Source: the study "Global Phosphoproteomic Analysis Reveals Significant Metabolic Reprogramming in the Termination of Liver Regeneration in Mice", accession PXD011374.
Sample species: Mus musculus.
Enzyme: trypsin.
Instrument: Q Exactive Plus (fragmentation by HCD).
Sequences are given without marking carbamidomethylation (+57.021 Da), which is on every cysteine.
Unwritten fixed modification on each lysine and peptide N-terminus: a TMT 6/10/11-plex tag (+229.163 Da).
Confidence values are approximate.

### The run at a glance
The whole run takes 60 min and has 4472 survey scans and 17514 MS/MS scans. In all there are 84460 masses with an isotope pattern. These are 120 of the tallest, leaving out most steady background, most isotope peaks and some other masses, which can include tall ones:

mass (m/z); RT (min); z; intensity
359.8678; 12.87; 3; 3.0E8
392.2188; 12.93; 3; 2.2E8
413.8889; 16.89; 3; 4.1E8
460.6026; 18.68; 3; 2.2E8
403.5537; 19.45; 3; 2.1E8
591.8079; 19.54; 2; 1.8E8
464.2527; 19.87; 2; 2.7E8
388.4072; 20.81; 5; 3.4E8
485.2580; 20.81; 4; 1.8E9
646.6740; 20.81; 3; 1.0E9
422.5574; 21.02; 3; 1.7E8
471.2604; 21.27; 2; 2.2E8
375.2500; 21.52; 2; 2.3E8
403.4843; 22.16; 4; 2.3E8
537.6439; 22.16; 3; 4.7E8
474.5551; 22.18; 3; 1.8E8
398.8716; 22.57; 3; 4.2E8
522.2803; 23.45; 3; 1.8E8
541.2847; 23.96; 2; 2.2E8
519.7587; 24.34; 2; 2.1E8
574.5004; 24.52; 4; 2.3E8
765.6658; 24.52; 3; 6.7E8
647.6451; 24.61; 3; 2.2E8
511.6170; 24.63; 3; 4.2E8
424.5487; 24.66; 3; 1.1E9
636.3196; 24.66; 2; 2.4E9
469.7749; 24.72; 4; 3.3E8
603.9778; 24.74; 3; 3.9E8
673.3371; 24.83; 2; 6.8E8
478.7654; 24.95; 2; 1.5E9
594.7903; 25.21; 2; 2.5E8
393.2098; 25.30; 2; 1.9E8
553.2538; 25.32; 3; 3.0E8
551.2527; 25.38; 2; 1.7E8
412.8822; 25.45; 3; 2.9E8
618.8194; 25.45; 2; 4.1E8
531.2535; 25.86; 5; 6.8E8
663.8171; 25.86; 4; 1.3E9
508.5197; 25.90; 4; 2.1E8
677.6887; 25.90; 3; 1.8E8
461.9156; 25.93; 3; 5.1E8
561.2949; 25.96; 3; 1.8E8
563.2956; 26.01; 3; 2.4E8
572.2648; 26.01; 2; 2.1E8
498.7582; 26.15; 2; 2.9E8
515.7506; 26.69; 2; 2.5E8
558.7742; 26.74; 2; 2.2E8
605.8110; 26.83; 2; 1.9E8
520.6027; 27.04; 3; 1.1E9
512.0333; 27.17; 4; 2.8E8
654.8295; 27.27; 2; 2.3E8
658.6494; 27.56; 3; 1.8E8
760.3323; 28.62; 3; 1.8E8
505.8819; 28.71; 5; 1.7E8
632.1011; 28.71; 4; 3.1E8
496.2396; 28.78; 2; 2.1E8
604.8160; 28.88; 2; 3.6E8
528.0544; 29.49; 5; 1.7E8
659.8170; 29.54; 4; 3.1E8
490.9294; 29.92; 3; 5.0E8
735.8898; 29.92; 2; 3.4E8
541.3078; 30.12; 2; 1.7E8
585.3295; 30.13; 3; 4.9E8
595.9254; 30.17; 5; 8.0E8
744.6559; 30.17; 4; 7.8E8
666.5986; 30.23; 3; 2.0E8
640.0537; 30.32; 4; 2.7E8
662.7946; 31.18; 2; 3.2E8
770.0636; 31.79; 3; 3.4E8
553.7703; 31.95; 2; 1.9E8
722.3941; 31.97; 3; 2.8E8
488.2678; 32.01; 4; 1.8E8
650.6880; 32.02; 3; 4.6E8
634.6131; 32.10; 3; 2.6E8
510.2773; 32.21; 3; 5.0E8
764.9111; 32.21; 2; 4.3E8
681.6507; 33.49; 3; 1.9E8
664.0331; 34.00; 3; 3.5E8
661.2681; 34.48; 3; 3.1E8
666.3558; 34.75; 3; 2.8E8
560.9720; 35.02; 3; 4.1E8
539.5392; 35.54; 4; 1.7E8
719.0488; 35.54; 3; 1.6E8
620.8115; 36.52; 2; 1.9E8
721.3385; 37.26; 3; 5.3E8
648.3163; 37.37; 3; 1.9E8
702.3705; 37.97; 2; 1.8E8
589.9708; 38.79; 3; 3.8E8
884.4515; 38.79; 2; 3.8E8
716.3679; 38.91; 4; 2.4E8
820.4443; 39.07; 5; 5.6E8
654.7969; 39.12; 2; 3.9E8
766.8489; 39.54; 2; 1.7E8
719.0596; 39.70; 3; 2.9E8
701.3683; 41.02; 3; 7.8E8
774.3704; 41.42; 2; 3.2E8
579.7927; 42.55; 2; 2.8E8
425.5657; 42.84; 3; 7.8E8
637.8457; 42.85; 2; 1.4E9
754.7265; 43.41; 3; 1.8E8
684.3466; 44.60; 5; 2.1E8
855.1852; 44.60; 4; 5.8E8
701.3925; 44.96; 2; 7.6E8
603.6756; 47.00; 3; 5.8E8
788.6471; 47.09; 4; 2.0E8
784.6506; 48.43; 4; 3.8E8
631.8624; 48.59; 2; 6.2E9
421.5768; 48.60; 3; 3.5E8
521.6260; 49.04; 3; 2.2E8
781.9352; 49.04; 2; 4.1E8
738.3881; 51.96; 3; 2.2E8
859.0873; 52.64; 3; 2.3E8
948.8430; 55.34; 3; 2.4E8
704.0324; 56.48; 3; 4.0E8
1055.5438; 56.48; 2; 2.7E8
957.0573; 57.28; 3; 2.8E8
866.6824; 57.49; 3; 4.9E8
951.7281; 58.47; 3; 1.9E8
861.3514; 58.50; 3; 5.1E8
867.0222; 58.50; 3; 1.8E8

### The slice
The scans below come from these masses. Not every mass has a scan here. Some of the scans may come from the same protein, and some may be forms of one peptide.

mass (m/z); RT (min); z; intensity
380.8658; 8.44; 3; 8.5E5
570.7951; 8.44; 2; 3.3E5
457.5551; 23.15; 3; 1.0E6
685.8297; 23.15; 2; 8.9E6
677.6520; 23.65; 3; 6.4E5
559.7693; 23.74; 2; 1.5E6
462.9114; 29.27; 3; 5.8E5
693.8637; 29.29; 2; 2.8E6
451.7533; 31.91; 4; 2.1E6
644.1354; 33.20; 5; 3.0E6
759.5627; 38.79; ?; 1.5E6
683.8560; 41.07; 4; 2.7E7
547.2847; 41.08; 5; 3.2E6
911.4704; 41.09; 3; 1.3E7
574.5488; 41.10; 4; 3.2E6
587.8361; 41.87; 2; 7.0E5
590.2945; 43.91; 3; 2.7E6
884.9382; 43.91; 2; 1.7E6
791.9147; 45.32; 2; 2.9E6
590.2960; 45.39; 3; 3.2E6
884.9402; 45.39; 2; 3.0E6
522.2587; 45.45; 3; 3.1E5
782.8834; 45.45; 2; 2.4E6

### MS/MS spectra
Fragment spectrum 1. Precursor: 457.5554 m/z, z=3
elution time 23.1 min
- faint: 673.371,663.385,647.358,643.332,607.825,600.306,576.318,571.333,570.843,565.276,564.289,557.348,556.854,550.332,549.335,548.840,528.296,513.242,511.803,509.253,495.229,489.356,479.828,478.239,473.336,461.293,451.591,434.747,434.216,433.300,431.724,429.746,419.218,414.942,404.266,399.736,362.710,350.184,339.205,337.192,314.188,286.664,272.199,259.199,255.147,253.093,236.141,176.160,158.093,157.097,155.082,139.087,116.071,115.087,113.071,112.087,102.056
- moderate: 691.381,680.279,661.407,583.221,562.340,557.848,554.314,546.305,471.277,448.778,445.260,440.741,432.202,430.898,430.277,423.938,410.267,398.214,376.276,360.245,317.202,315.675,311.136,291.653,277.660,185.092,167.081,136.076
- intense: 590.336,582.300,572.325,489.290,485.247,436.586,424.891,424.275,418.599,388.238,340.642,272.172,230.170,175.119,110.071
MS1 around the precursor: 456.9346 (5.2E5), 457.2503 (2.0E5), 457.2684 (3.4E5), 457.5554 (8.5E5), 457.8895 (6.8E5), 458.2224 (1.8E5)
Fragment annotation: 112.09 imm. R-NH3, 157.10 internal PS-CO, 158.09 y1-NH3, 167.08 internal PS-H2O, 175.12 y1, 185.09 internal PS, 230.17 cleaved tag, 255.15 y2-NH3, 272.17 y2, 291.65 y6-H3PO4++, 317.20 b1, 340.64 y6++, 360.25 a2, 388.24 b2, 398.21 y4-H3PO4, 424.89 precursor-H3PO4+++, 461.29 a3, 471.28 b3-H2O, 485.25 y5-H3PO4, 489.29 b3, 562.34 a4, 572.33 b4-H2O, 582.30 y6-H3PO4, 583.22 y5, 590.34 b4, 663.39 a5, 673.37 b5-H2O, 680.28 y6, 691.38 b5
Putative IDs:
  SATTTPSGS[+79.9663]PR | 99%

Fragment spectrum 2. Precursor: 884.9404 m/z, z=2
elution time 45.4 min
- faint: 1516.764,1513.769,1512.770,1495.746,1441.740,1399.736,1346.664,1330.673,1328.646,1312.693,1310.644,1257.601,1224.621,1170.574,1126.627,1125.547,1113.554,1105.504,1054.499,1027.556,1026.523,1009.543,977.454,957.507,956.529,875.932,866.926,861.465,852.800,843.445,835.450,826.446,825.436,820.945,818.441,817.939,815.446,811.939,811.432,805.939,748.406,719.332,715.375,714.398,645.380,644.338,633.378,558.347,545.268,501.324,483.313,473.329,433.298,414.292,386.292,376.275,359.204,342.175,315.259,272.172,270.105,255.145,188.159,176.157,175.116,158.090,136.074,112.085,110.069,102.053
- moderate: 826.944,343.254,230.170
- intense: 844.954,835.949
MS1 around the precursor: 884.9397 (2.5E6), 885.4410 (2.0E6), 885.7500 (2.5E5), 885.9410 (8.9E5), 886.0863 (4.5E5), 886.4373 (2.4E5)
Fragment annotation: 158.09 y1-NH3, 175.12 y1, 230.17 cleaved tag, 255.15 y2-NH3, 272.17 y2, 315.26 a1, 342.18 y3-NH3, 343.25 b1, 359.20 y3, 386.29 a2, 414.29 b2, 473.33 a3, 483.31 b3-H2O, 501.32 b3, 545.27 y5, 558.35 b4, 644.34 y6, 645.38 b5, 714.40 b6-H3PO4, 715.38 y7, 811.43 y8-NH3, 835.95 precursor-H3PO4++, 843.45 b7-H3PO4, 875.93 precursor-H2O++, 956.53 b8-H3PO4, 957.51 y9, 1026.52 y10-H3PO4, 1027.56 b9-H3PO4, 1054.50 b8, 1113.55 y11-H3PO4, 1125.55 b9, 1126.63 b10-H3PO4, 1170.57 y12-H3PO4, 1224.62 b10, 1257.60 y13-H3PO4, 1312.69 b12-H3PO4, 1328.65 y14-H3PO4, 1399.74 b13-H3PO4
Putative IDs:
  LASGSS[+79.9663]ELAVGESPR | 98%

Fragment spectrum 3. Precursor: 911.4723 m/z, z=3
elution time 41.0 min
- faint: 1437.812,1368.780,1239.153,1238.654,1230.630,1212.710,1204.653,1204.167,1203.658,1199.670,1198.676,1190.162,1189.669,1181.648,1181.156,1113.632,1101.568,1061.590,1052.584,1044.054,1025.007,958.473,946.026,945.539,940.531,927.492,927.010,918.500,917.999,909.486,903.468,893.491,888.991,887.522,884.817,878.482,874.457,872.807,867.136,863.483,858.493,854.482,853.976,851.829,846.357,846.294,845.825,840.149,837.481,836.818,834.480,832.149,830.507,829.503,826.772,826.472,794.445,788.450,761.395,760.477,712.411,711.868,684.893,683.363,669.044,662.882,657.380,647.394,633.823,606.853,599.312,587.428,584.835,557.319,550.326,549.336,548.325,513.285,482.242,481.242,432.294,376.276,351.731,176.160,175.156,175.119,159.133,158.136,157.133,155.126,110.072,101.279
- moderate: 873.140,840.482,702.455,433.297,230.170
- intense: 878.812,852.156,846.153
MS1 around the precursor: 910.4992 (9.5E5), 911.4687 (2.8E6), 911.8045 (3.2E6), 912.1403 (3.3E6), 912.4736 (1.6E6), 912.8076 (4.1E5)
Fragment annotation: 230.17 cleaved tag, 351.73 b2++, 376.28 y1, 433.30 y2, 548.33 y3, 550.33 y8-H3PO4++, 557.32 b6++, 587.43 b1, 599.31 y8++, 606.85 b7++, 633.82 y9-H3PO4++, 647.39 y4, 683.36 y10-H3PO4++, 684.89 b9++, 702.46 b2, 711.87 y11-H3PO4++, 760.48 y5, 829.50 y6-H3PO4, 830.51 b3, 854.48 b12-H3PO4++, 874.46 y14-H3PO4++, 878.81 precursor-H3PO4+++, 903.47 b12++, 1044.05 b15-H3PO4++, 1101.57 b16-H3PO4++, 1113.63 b6, 1212.71 b7, 1368.78 b9, 1437.81 b10-H3PO4
Putative IDs:
  KDQGPEVGVS[+79.9663]NRS[+79.9663]LVDGK | 99%

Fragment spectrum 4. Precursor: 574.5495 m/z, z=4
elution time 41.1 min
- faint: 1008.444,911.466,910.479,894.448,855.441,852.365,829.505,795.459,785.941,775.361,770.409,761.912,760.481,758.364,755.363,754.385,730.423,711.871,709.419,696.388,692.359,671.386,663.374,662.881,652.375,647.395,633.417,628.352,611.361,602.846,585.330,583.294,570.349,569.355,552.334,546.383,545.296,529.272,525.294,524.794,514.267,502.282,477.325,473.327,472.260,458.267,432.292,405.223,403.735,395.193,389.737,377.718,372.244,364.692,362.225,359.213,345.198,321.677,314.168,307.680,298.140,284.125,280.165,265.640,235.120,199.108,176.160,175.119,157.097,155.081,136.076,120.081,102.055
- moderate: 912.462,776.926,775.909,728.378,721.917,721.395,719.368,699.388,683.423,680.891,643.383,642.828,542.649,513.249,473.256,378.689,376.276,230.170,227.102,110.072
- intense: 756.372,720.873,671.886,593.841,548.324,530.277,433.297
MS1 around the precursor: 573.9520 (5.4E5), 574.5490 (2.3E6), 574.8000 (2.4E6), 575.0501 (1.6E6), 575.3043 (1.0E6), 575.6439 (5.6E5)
Against scan 3, the neutral mass is about 437.23 Da lighter. Recurring here: that scan's y1, y2, y3, y4 and y5.
Fragment annotation: 102.06 imm. E, 155.08 internal GP, 157.10 internal VG, 199.11 internal PE-CO, 227.10 internal PE, 230.17 cleaved tag, 284.13 internal GPE, 345.20 b1, 376.28 y1, 433.30 y2, 473.26 b2, 502.28 a3, 513.25 b3-NH3, 530.28 b3, 548.32 y3, 593.84 y9-H3PO4++, 642.83 y9++, 647.40 y4, 671.89 y11-H3PO4++, 692.36 y10++, 711.87 y11-H2O++, 719.37 b12-H3PO4++, 720.87 y11++, 728.38 a5, 756.37 b5, 760.48 y5, 770.41 y12++, 775.91 b13-H3PO4++, 785.94 y13-H3PO4++, 829.51 y6-H3PO4, 855.44 b6, 894.45 b7-H2O, 911.47 b16-H3PO4++, 912.46 b7
Putative IDs:
  DQGPEVGVSNRS[+79.9663]LVDGK | 80%
  DQGPEVGVS[+79.9663]NRSLVDGK | 20%

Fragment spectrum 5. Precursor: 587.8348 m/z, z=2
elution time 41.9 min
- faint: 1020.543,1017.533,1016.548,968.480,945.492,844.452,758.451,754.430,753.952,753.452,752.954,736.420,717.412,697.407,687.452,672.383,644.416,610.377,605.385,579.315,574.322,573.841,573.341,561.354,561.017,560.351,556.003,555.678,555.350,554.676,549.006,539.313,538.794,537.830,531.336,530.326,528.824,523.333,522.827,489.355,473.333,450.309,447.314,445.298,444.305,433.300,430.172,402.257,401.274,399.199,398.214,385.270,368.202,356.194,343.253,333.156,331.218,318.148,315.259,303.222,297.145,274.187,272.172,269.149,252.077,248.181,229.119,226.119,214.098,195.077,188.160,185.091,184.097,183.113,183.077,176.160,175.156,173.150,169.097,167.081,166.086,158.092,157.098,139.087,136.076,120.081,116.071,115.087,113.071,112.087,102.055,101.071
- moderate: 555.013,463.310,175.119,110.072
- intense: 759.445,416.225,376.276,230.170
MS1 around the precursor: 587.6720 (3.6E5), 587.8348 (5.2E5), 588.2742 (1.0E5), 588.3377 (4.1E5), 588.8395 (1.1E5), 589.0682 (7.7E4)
Fragment annotation: 112.09 imm. R-NH3, 158.09 y1-NH3, 175.12 y1, 230.17 cleaved tag, 303.22 a1, 331.22 b1, 398.21 y4-H2O, 399.20 y4-NH3, 416.23 y4, 444.31 b2, 531.34 b3, 644.42 b4, 759.45 b5, 844.45 y8
Putative IDs:
  TLSLDPSGR | 95%

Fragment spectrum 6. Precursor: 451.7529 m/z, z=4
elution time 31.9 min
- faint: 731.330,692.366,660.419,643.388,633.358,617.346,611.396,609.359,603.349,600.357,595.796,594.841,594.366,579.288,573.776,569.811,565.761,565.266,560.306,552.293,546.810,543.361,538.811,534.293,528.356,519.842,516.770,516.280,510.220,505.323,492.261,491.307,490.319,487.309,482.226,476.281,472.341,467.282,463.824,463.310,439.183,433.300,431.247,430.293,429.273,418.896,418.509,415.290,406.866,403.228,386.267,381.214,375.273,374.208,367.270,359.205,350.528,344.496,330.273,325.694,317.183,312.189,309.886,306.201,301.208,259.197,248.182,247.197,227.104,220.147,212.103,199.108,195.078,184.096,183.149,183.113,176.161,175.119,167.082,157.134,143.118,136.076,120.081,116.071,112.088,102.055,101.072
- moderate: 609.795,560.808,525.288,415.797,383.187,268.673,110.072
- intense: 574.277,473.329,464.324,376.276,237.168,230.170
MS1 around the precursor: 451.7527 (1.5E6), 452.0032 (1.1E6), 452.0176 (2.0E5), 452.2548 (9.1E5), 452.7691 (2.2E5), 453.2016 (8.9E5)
Fragment annotation: 102.06 imm. E, 112.09 imm. R-NH3, 199.11 internal PE-CO, 227.10 internal PE, 230.17 cleaved tag, 237.17 y2++, 306.20 b3-H3PO4++, 376.28 y1, 383.19 b7+++, 386.27 b1, 406.87 b8+++, 439.18 internal PPED, 473.33 y2, 510.22 internal PPEDA, 525.29 b7-H3PO4++, 560.81 b8-H3PO4++, 565.27 b7-H2O++, 565.76 b7-NH3++, 574.28 b7++, 609.80 b8++, 611.40 b3-H3PO4, 617.35 b9-H3PO4++
Putative IDs:
  RRS[+79.9663]PPEDAIPK | 99%

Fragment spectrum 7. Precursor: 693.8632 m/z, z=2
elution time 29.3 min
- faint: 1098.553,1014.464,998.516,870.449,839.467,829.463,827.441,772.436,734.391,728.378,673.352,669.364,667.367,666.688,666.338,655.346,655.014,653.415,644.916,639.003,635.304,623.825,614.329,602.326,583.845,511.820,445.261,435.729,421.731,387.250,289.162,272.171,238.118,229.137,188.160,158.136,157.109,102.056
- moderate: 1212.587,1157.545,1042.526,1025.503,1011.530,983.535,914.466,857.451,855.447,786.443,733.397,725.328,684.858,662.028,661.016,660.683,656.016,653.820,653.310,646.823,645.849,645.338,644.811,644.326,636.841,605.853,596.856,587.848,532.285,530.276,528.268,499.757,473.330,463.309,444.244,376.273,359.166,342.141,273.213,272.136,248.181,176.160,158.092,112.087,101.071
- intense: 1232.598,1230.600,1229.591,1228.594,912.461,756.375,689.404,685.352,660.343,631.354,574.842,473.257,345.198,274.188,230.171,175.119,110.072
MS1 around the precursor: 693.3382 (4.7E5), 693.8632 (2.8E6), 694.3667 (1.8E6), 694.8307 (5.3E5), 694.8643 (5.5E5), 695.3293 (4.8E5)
Fragment annotation: 101.07 imm. Q, 102.06 imm. E, 112.09 imm. R-NH3, 157.11 y1-H2O, 158.09 y1-NH3, 175.12 y1, 230.17 cleaved tag, 272.14 y2-NH3, 289.16 y2, 345.20 b1, 359.17 y3-NH3, 445.26 a2, 473.26 b2, 530.28 b3, 532.29 y5, 614.33 y6-NH3, 631.35 y6, 684.86 precursor-H2O++, 685.35 precursor-NH3++, 728.38 a5, 756.38 b5, 827.44 a6, 855.45 b6, 857.45 y8, 912.46 b7, 914.47 y9, 983.54 a8, 1011.53 b8, 1025.50 y10-NH3, 1042.53 y10, 1098.55 b9, 1212.59 b10
Putative IDs:
  DQGPEVGVSNR | 99%

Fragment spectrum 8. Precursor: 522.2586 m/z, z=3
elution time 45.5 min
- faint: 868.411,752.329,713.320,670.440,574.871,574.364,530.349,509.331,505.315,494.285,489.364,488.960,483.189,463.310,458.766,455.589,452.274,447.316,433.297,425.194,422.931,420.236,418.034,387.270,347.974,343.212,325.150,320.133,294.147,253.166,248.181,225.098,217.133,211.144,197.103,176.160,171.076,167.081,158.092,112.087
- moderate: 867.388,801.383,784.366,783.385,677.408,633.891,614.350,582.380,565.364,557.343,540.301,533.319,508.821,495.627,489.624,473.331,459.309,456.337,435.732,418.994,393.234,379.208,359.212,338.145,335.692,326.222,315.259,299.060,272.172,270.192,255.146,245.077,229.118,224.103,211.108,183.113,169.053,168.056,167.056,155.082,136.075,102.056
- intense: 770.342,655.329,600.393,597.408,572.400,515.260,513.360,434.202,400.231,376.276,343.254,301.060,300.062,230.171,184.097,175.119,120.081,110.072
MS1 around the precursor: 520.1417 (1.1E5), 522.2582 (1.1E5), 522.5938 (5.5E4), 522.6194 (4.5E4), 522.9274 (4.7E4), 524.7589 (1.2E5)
Fragment annotation: 102.06 imm. E, 112.09 imm. R-NH3, 158.09 y1-NH3, 175.12 y1, 230.17 cleaved tag, 255.15 y2-NH3, 272.17 y2, 315.26 a1, 343.21 y3, 343.25 b1, 400.23 y4, 434.20 y9-H3PO4++, 456.34 b2, 483.19 y9++, 513.36 b3, 515.26 y5, 572.40 a4, 582.38 b4-H2O, 600.39 b4, 713.32 y7-H3PO4, 770.34 y8-H3PO4, 867.39 y9-H3PO4
Putative IDs:
  LLGSPGS[+79.9663]EDGAPR | 99%

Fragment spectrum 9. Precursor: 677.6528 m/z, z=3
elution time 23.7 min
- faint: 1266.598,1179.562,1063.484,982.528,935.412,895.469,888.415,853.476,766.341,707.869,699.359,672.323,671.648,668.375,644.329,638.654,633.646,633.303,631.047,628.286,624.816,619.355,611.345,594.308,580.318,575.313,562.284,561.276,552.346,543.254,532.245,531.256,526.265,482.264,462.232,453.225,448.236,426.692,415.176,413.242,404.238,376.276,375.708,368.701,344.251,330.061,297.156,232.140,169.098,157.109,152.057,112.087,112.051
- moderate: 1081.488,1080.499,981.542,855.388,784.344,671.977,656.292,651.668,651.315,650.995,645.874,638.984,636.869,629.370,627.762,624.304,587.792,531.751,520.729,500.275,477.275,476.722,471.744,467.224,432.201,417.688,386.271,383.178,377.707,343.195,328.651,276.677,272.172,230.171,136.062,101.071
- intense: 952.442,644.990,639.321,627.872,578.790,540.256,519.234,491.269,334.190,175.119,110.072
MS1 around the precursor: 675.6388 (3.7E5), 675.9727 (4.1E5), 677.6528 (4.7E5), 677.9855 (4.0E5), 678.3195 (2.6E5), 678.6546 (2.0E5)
Fragment annotation: 101.07 imm. Q, 110.07 imm. H, 112.09 imm. R-NH3, 157.11 y1-H2O, 169.10 internal PA, 175.12 y1, 230.17 cleaved tag, 276.68 b3-H3PO4++, 297.16 internal QPA, 328.65 y5++, 334.19 b4-H3PO4++, 377.71 b5-H3PO4++, 383.18 b4++, 386.27 b1, 415.18 y3-NH3, 417.69 b5-H2O++, 426.69 b5++, 432.20 y3, 467.22 b6-H2O++, 476.72 y8++, 491.27 b7-H3PO4++, 519.23 y4, 531.26 b7-H2O++, 532.25 y9-NH3++, 540.26 b7++, 552.35 b3-H3PO4, 575.31 b9-H3PO4++, 624.30 b9++, 644.99 precursor-H3PO4+++, 656.29 y5, 671.65 precursor-H2O+++, 671.98 precursor-NH3+++, 707.87 b11-H3PO4++, 766.34 y6-H2O, 784.34 y6, 853.48 b6-H3PO4, 855.39 y7, 935.41 y8-NH3, 952.44 y8, 1080.50 y9, 1179.56 y10, 1266.60 y11
Putative IDs:
  RPS[+79.9663]DSVQPAQHSPCR | 99%

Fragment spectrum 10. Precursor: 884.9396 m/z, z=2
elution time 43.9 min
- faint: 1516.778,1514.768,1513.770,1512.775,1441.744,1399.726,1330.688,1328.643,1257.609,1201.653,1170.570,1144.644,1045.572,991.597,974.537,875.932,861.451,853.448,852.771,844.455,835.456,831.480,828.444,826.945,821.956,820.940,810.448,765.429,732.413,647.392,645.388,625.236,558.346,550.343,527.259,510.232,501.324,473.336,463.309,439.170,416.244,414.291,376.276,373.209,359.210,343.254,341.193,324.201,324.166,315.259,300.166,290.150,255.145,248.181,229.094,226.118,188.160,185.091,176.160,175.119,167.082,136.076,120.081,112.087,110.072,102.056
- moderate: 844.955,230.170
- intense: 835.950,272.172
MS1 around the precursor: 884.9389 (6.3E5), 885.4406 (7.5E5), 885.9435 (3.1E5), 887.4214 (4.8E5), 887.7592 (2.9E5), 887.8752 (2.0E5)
Same precursor as scan 2, but 2 min earlier. A modification may sit on another residue here, which would move the fragments between the two sites. Shared peaks include that scan's b1, b2, b3, b4, y1 and y2.
Fragment annotation: 102.06 imm. E, 112.09 imm. R-NH3, 175.12 y1, 230.17 cleaved tag, 255.15 y2-NH3, 272.17 y2, 315.26 a1, 341.19 y3-H3PO4, 343.25 b1, 414.29 b2, 439.17 y3, 501.32 b3, 510.23 y9-H2O++, 527.26 y5-H3PO4, 558.35 b4, 625.24 y5, 732.41 b6, 810.45 y8-H3PO4, 835.95 precursor-H3PO4++, 861.45 b7, 875.93 precursor-H2O++, 974.54 b8, 1045.57 b9, 1144.64 b10, 1170.57 y12-H3PO4, 1201.65 b11, 1257.61 y13-H3PO4, 1328.64 y14-H3PO4, 1399.73 b13-H3PO4
Putative IDs:
  LASGSSELAVGES[+79.9663]PR | 99%

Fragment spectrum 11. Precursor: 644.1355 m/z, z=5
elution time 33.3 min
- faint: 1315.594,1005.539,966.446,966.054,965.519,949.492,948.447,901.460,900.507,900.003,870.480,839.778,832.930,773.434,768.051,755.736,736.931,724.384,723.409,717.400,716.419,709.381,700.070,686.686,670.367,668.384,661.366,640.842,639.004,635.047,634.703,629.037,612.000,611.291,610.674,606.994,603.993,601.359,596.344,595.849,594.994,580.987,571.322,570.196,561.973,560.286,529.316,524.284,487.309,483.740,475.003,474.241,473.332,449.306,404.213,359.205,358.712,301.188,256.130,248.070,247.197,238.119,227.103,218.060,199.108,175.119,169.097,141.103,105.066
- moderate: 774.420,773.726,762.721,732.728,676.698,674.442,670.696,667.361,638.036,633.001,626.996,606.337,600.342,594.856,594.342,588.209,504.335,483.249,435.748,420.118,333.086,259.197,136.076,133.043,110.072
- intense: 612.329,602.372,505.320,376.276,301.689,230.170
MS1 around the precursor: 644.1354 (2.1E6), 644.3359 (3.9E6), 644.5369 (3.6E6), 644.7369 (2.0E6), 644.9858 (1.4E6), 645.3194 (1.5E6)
Fragment annotation: 110.07 imm. H, 133.04 imm. C(cam), 230.17 cleaved tag, 238.12 internal PAS-H2O, 256.13 internal PAS, 259.20 a1, 301.69 y3++, 333.09 internal CGD, 359.21 y4++, 376.28 y1, 420.12 internal SCGD, 449.31 b4++, 487.31 y2-H2O, 505.32 y2, 524.28 b10+++, 561.97 b11+++, 580.99 b12+++, 588.21 internal PASCGD, 602.37 y3, 639.00 b14+++, 676.70 b15+++, 717.40 y4, 732.73 b17+++, 736.93 b10-H3PO4++, 774.42 y5, 949.49 b14-NH3++, 1005.54 b15-H2O++
Putative IDs:
  GRPKPGSS[+79.9663]QHLGSSLPASCGDPEK | 45%
  GRPKPGS[+79.9663]SQHLGSSLPASCGDPEK | 35%
  GRPKPGSSQHLGSS[+79.9663]LPASCGDPEK | 5%
  GRPKPGSSQHLGS[+79.9663]SLPASCGDPEK | 5%

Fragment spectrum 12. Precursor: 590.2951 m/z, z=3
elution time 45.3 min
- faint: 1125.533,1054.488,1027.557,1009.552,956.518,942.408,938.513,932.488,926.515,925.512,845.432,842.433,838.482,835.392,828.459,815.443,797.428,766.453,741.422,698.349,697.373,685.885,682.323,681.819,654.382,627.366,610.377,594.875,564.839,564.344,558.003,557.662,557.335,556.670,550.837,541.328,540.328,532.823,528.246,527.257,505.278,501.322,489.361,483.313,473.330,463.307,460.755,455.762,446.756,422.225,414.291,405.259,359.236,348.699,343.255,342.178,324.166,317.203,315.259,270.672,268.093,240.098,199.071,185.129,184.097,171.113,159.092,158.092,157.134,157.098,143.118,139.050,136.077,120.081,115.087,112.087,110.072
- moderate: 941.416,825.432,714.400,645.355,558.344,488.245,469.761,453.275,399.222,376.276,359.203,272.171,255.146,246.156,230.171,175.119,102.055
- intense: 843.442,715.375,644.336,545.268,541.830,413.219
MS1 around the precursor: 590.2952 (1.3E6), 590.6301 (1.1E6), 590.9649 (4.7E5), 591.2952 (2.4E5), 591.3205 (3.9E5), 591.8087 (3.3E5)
Same neutral mass as scan 10, in a different charge state. A modification may sit on another residue here, which would move the fragments between the two sites. Recurring here: that scan's b1, b2, b3, b4, y1 and y2.
Fragment annotation: 102.06 imm. E, 112.09 imm. R-NH3, 143.12 internal AV-CO, 157.10 internal VG, 157.13 internal LA-CO, 158.09 y1-NH3, 171.11 internal AV, 175.12 y1, 185.13 internal LA, 230.17 cleaved tag, 255.15 y2-NH3, 272.17 y2, 315.26 a1, 342.18 y3-NH3, 343.26 b1, 359.20 y3, 414.29 b2, 473.33 a3, 483.31 b3-H2O, 488.25 y4, 501.32 b3, 527.26 y5-H2O, 528.25 y5-NH3, 540.33 b4-H2O, 545.27 y5, 558.34 b4, 627.37 b5-H2O, 644.34 y6, 698.35 y7-NH3, 714.40 b6-H3PO4, 715.38 y7, 828.46 y8, 843.44 b7-H3PO4, 941.42 b7, 956.52 b8-H3PO4, 1027.56 b9-H3PO4, 1125.53 b9
Putative IDs:
  LASGSS[+79.9663]ELAVGESPR | 55%
  LASGS[+79.9663]SELAVGESPR | 40%

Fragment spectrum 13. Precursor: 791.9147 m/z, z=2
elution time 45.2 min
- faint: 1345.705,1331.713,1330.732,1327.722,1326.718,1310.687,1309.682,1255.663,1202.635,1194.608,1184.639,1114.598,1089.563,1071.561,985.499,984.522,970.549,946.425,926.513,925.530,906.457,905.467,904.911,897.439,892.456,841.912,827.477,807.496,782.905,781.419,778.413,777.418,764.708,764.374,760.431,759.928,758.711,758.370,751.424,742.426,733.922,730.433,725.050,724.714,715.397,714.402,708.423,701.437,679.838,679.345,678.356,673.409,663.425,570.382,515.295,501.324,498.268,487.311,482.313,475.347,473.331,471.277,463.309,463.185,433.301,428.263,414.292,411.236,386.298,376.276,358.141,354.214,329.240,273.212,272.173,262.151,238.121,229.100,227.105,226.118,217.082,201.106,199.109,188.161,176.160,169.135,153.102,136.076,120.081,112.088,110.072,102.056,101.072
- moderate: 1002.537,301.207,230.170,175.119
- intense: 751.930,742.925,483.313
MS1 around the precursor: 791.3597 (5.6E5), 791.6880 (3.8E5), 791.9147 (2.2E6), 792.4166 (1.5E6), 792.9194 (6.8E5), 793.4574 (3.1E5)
Fragment annotation: 101.07 imm. Q, 112.09 imm. R-NH3, 136.08 imm. Y, 175.12 y1, 226.12 internal PQ, 230.17 cleaved tag, 273.21 a1, 301.21 b1, 354.21 y3-NH3, 386.30 a2, 411.24 y4-NH3, 414.29 b2, 428.26 y4, 483.31 b3-H3PO4, 498.27 y5-NH3, 515.30 y5, 678.36 y6, 708.42 b5-H3PO4, 742.93 precursor-H3PO4++, 777.42 y7, 782.91 precursor-H2O++, 807.50 b6-H3PO4, 905.47 b6, 970.55 b7-H3PO4, 984.52 y9-H2O, 1002.54 y9, 1071.56 y10-H3PO4, 1184.64 y11-H3PO4
Putative IDs:
  ALS[+79.9663]PQVYSGPVR | 99%

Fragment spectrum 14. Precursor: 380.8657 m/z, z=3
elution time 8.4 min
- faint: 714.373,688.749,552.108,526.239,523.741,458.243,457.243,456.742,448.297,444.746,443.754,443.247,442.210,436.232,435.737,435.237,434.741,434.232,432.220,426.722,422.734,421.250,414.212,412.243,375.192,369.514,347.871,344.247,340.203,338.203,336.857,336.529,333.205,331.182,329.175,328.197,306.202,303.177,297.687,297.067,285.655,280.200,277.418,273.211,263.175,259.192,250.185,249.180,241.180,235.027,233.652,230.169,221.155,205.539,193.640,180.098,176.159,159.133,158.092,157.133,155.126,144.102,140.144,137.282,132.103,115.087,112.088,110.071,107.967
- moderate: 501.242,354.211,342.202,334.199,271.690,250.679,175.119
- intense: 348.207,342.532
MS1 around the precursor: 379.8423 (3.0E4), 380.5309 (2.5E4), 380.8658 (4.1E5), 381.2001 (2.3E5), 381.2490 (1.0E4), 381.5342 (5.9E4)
Fragment annotation: 112.09 imm. R-NH3, 158.09 y1-NH3, 175.12 y1, 193.64 b1++, 230.17 cleaved tag, 263.18 b2-NH3++, 271.69 b2++, 303.18 y3, 306.20 b3-H3PO4++, 329.18 y6-H3PO4++, 348.21 precursor-H3PO4+++, 375.19 precursor-NH3+++, 414.21 y4-H2O, 432.22 y4, 501.24 y5-H3PO4
Putative IDs:
  RRS[+79.9663]EGAR | 95%

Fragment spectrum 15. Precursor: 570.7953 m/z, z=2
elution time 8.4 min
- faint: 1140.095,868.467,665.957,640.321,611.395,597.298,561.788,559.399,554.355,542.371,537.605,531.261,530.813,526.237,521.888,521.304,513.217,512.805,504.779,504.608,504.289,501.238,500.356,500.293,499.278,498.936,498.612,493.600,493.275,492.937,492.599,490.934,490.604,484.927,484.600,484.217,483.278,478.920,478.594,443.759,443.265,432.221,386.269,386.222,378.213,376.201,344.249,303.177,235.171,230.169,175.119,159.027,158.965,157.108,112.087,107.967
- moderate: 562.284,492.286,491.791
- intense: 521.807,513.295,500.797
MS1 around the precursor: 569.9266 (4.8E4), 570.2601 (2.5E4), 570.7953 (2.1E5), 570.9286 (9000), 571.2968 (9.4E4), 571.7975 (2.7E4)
Same neutral mass as scan 14, at another charge and at about the same time. Shared peaks include that scan's y1, y3 and y4.
Fragment annotation: 112.09 imm. R-NH3, 157.11 y1-H2O, 175.12 y1, 230.17 cleaved tag, 303.18 y3, 386.27 b1, 432.22 y4, 501.24 y5-H3PO4, 521.81 precursor-H3PO4++, 542.37 b2, 561.79 precursor-H2O++, 562.28 precursor-NH3++, 611.40 b3-H3PO4
Putative IDs:
  RRS[+79.9663]EGAR | 98%

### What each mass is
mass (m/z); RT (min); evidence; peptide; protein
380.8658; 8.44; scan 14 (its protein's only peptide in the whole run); RRS[+79.9663]EGAR; Tut1 (rests on one peptide)
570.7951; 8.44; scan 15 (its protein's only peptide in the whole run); RRS[+79.9663]EGAR; Tut1 (rests on one peptide)
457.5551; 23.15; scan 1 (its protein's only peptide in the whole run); SATTTPSGS[+79.9663]PR; Aak1 (rests on one peptide)
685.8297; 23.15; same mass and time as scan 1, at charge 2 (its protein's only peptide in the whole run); SATTTPSGS[+79.9663]PR; Aak1 (rests on one peptide)
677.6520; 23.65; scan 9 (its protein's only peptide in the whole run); RPS[+79.9663]DSVQPAQHSPCR; Rtkn (rests on one peptide)
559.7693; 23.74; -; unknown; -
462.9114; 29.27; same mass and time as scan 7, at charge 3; DQGPEVGVSNR; Slc26a1
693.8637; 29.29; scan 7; DQGPEVGVSNR; Slc26a1
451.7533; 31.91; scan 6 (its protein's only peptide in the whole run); RRS[+79.9663]PPEDAIPK; Rcc1 (rests on one peptide)
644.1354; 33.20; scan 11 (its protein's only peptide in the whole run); GRPKPGSS[+79.9663]QHLGSSLPASCGDPEK (site uncertain); Rnf31 (rests on one peptide)
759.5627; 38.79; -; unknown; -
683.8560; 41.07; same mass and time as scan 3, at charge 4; KDQGPEVGVS[+79.9663]NRS[+79.9663]LVDGK; Slc26a1
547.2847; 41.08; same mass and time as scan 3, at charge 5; KDQGPEVGVS[+79.9663]NRS[+79.9663]LVDGK; Slc26a1
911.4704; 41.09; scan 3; KDQGPEVGVS[+79.9663]NRS[+79.9663]LVDGK; Slc26a1
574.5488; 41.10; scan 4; DQGPEVGVSNRS[+79.9663]LVDGK (site uncertain); Slc26a1
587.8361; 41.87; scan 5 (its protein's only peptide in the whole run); TLSLDPSGR; Glyctk (rests on one peptide)
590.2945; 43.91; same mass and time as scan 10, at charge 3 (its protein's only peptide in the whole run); LASGSSELAVGES[+79.9663]PR; Snx7 (rests on one peptide)
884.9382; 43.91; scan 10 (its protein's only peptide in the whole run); LASGSSELAVGES[+79.9663]PR; Snx7 (rests on one peptide)
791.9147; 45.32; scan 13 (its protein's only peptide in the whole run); ALS[+79.9663]PQVYSGPVR; Parp3 (rests on one peptide)
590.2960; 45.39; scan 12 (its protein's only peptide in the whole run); LASGSS[+79.9663]ELAVGESPR (site uncertain); Snx7 (rests on one peptide)
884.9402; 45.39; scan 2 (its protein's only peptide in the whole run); LASGSS[+79.9663]ELAVGESPR; Snx7 (rests on one peptide)
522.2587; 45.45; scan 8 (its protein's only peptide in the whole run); LLGSPGS[+79.9663]EDGAPR; Hsd17b8 (rests on one peptide)
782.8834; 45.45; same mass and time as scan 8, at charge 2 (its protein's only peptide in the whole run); LLGSPGS[+79.9663]EDGAPR; Hsd17b8 (rests on one peptide)

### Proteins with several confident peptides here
- Scans 3, 4 and 7: 3 peptides of Sulfate anion transporter 1 (Slc26a1, P58735). These scans cover residues 578-595 of its 704 residues.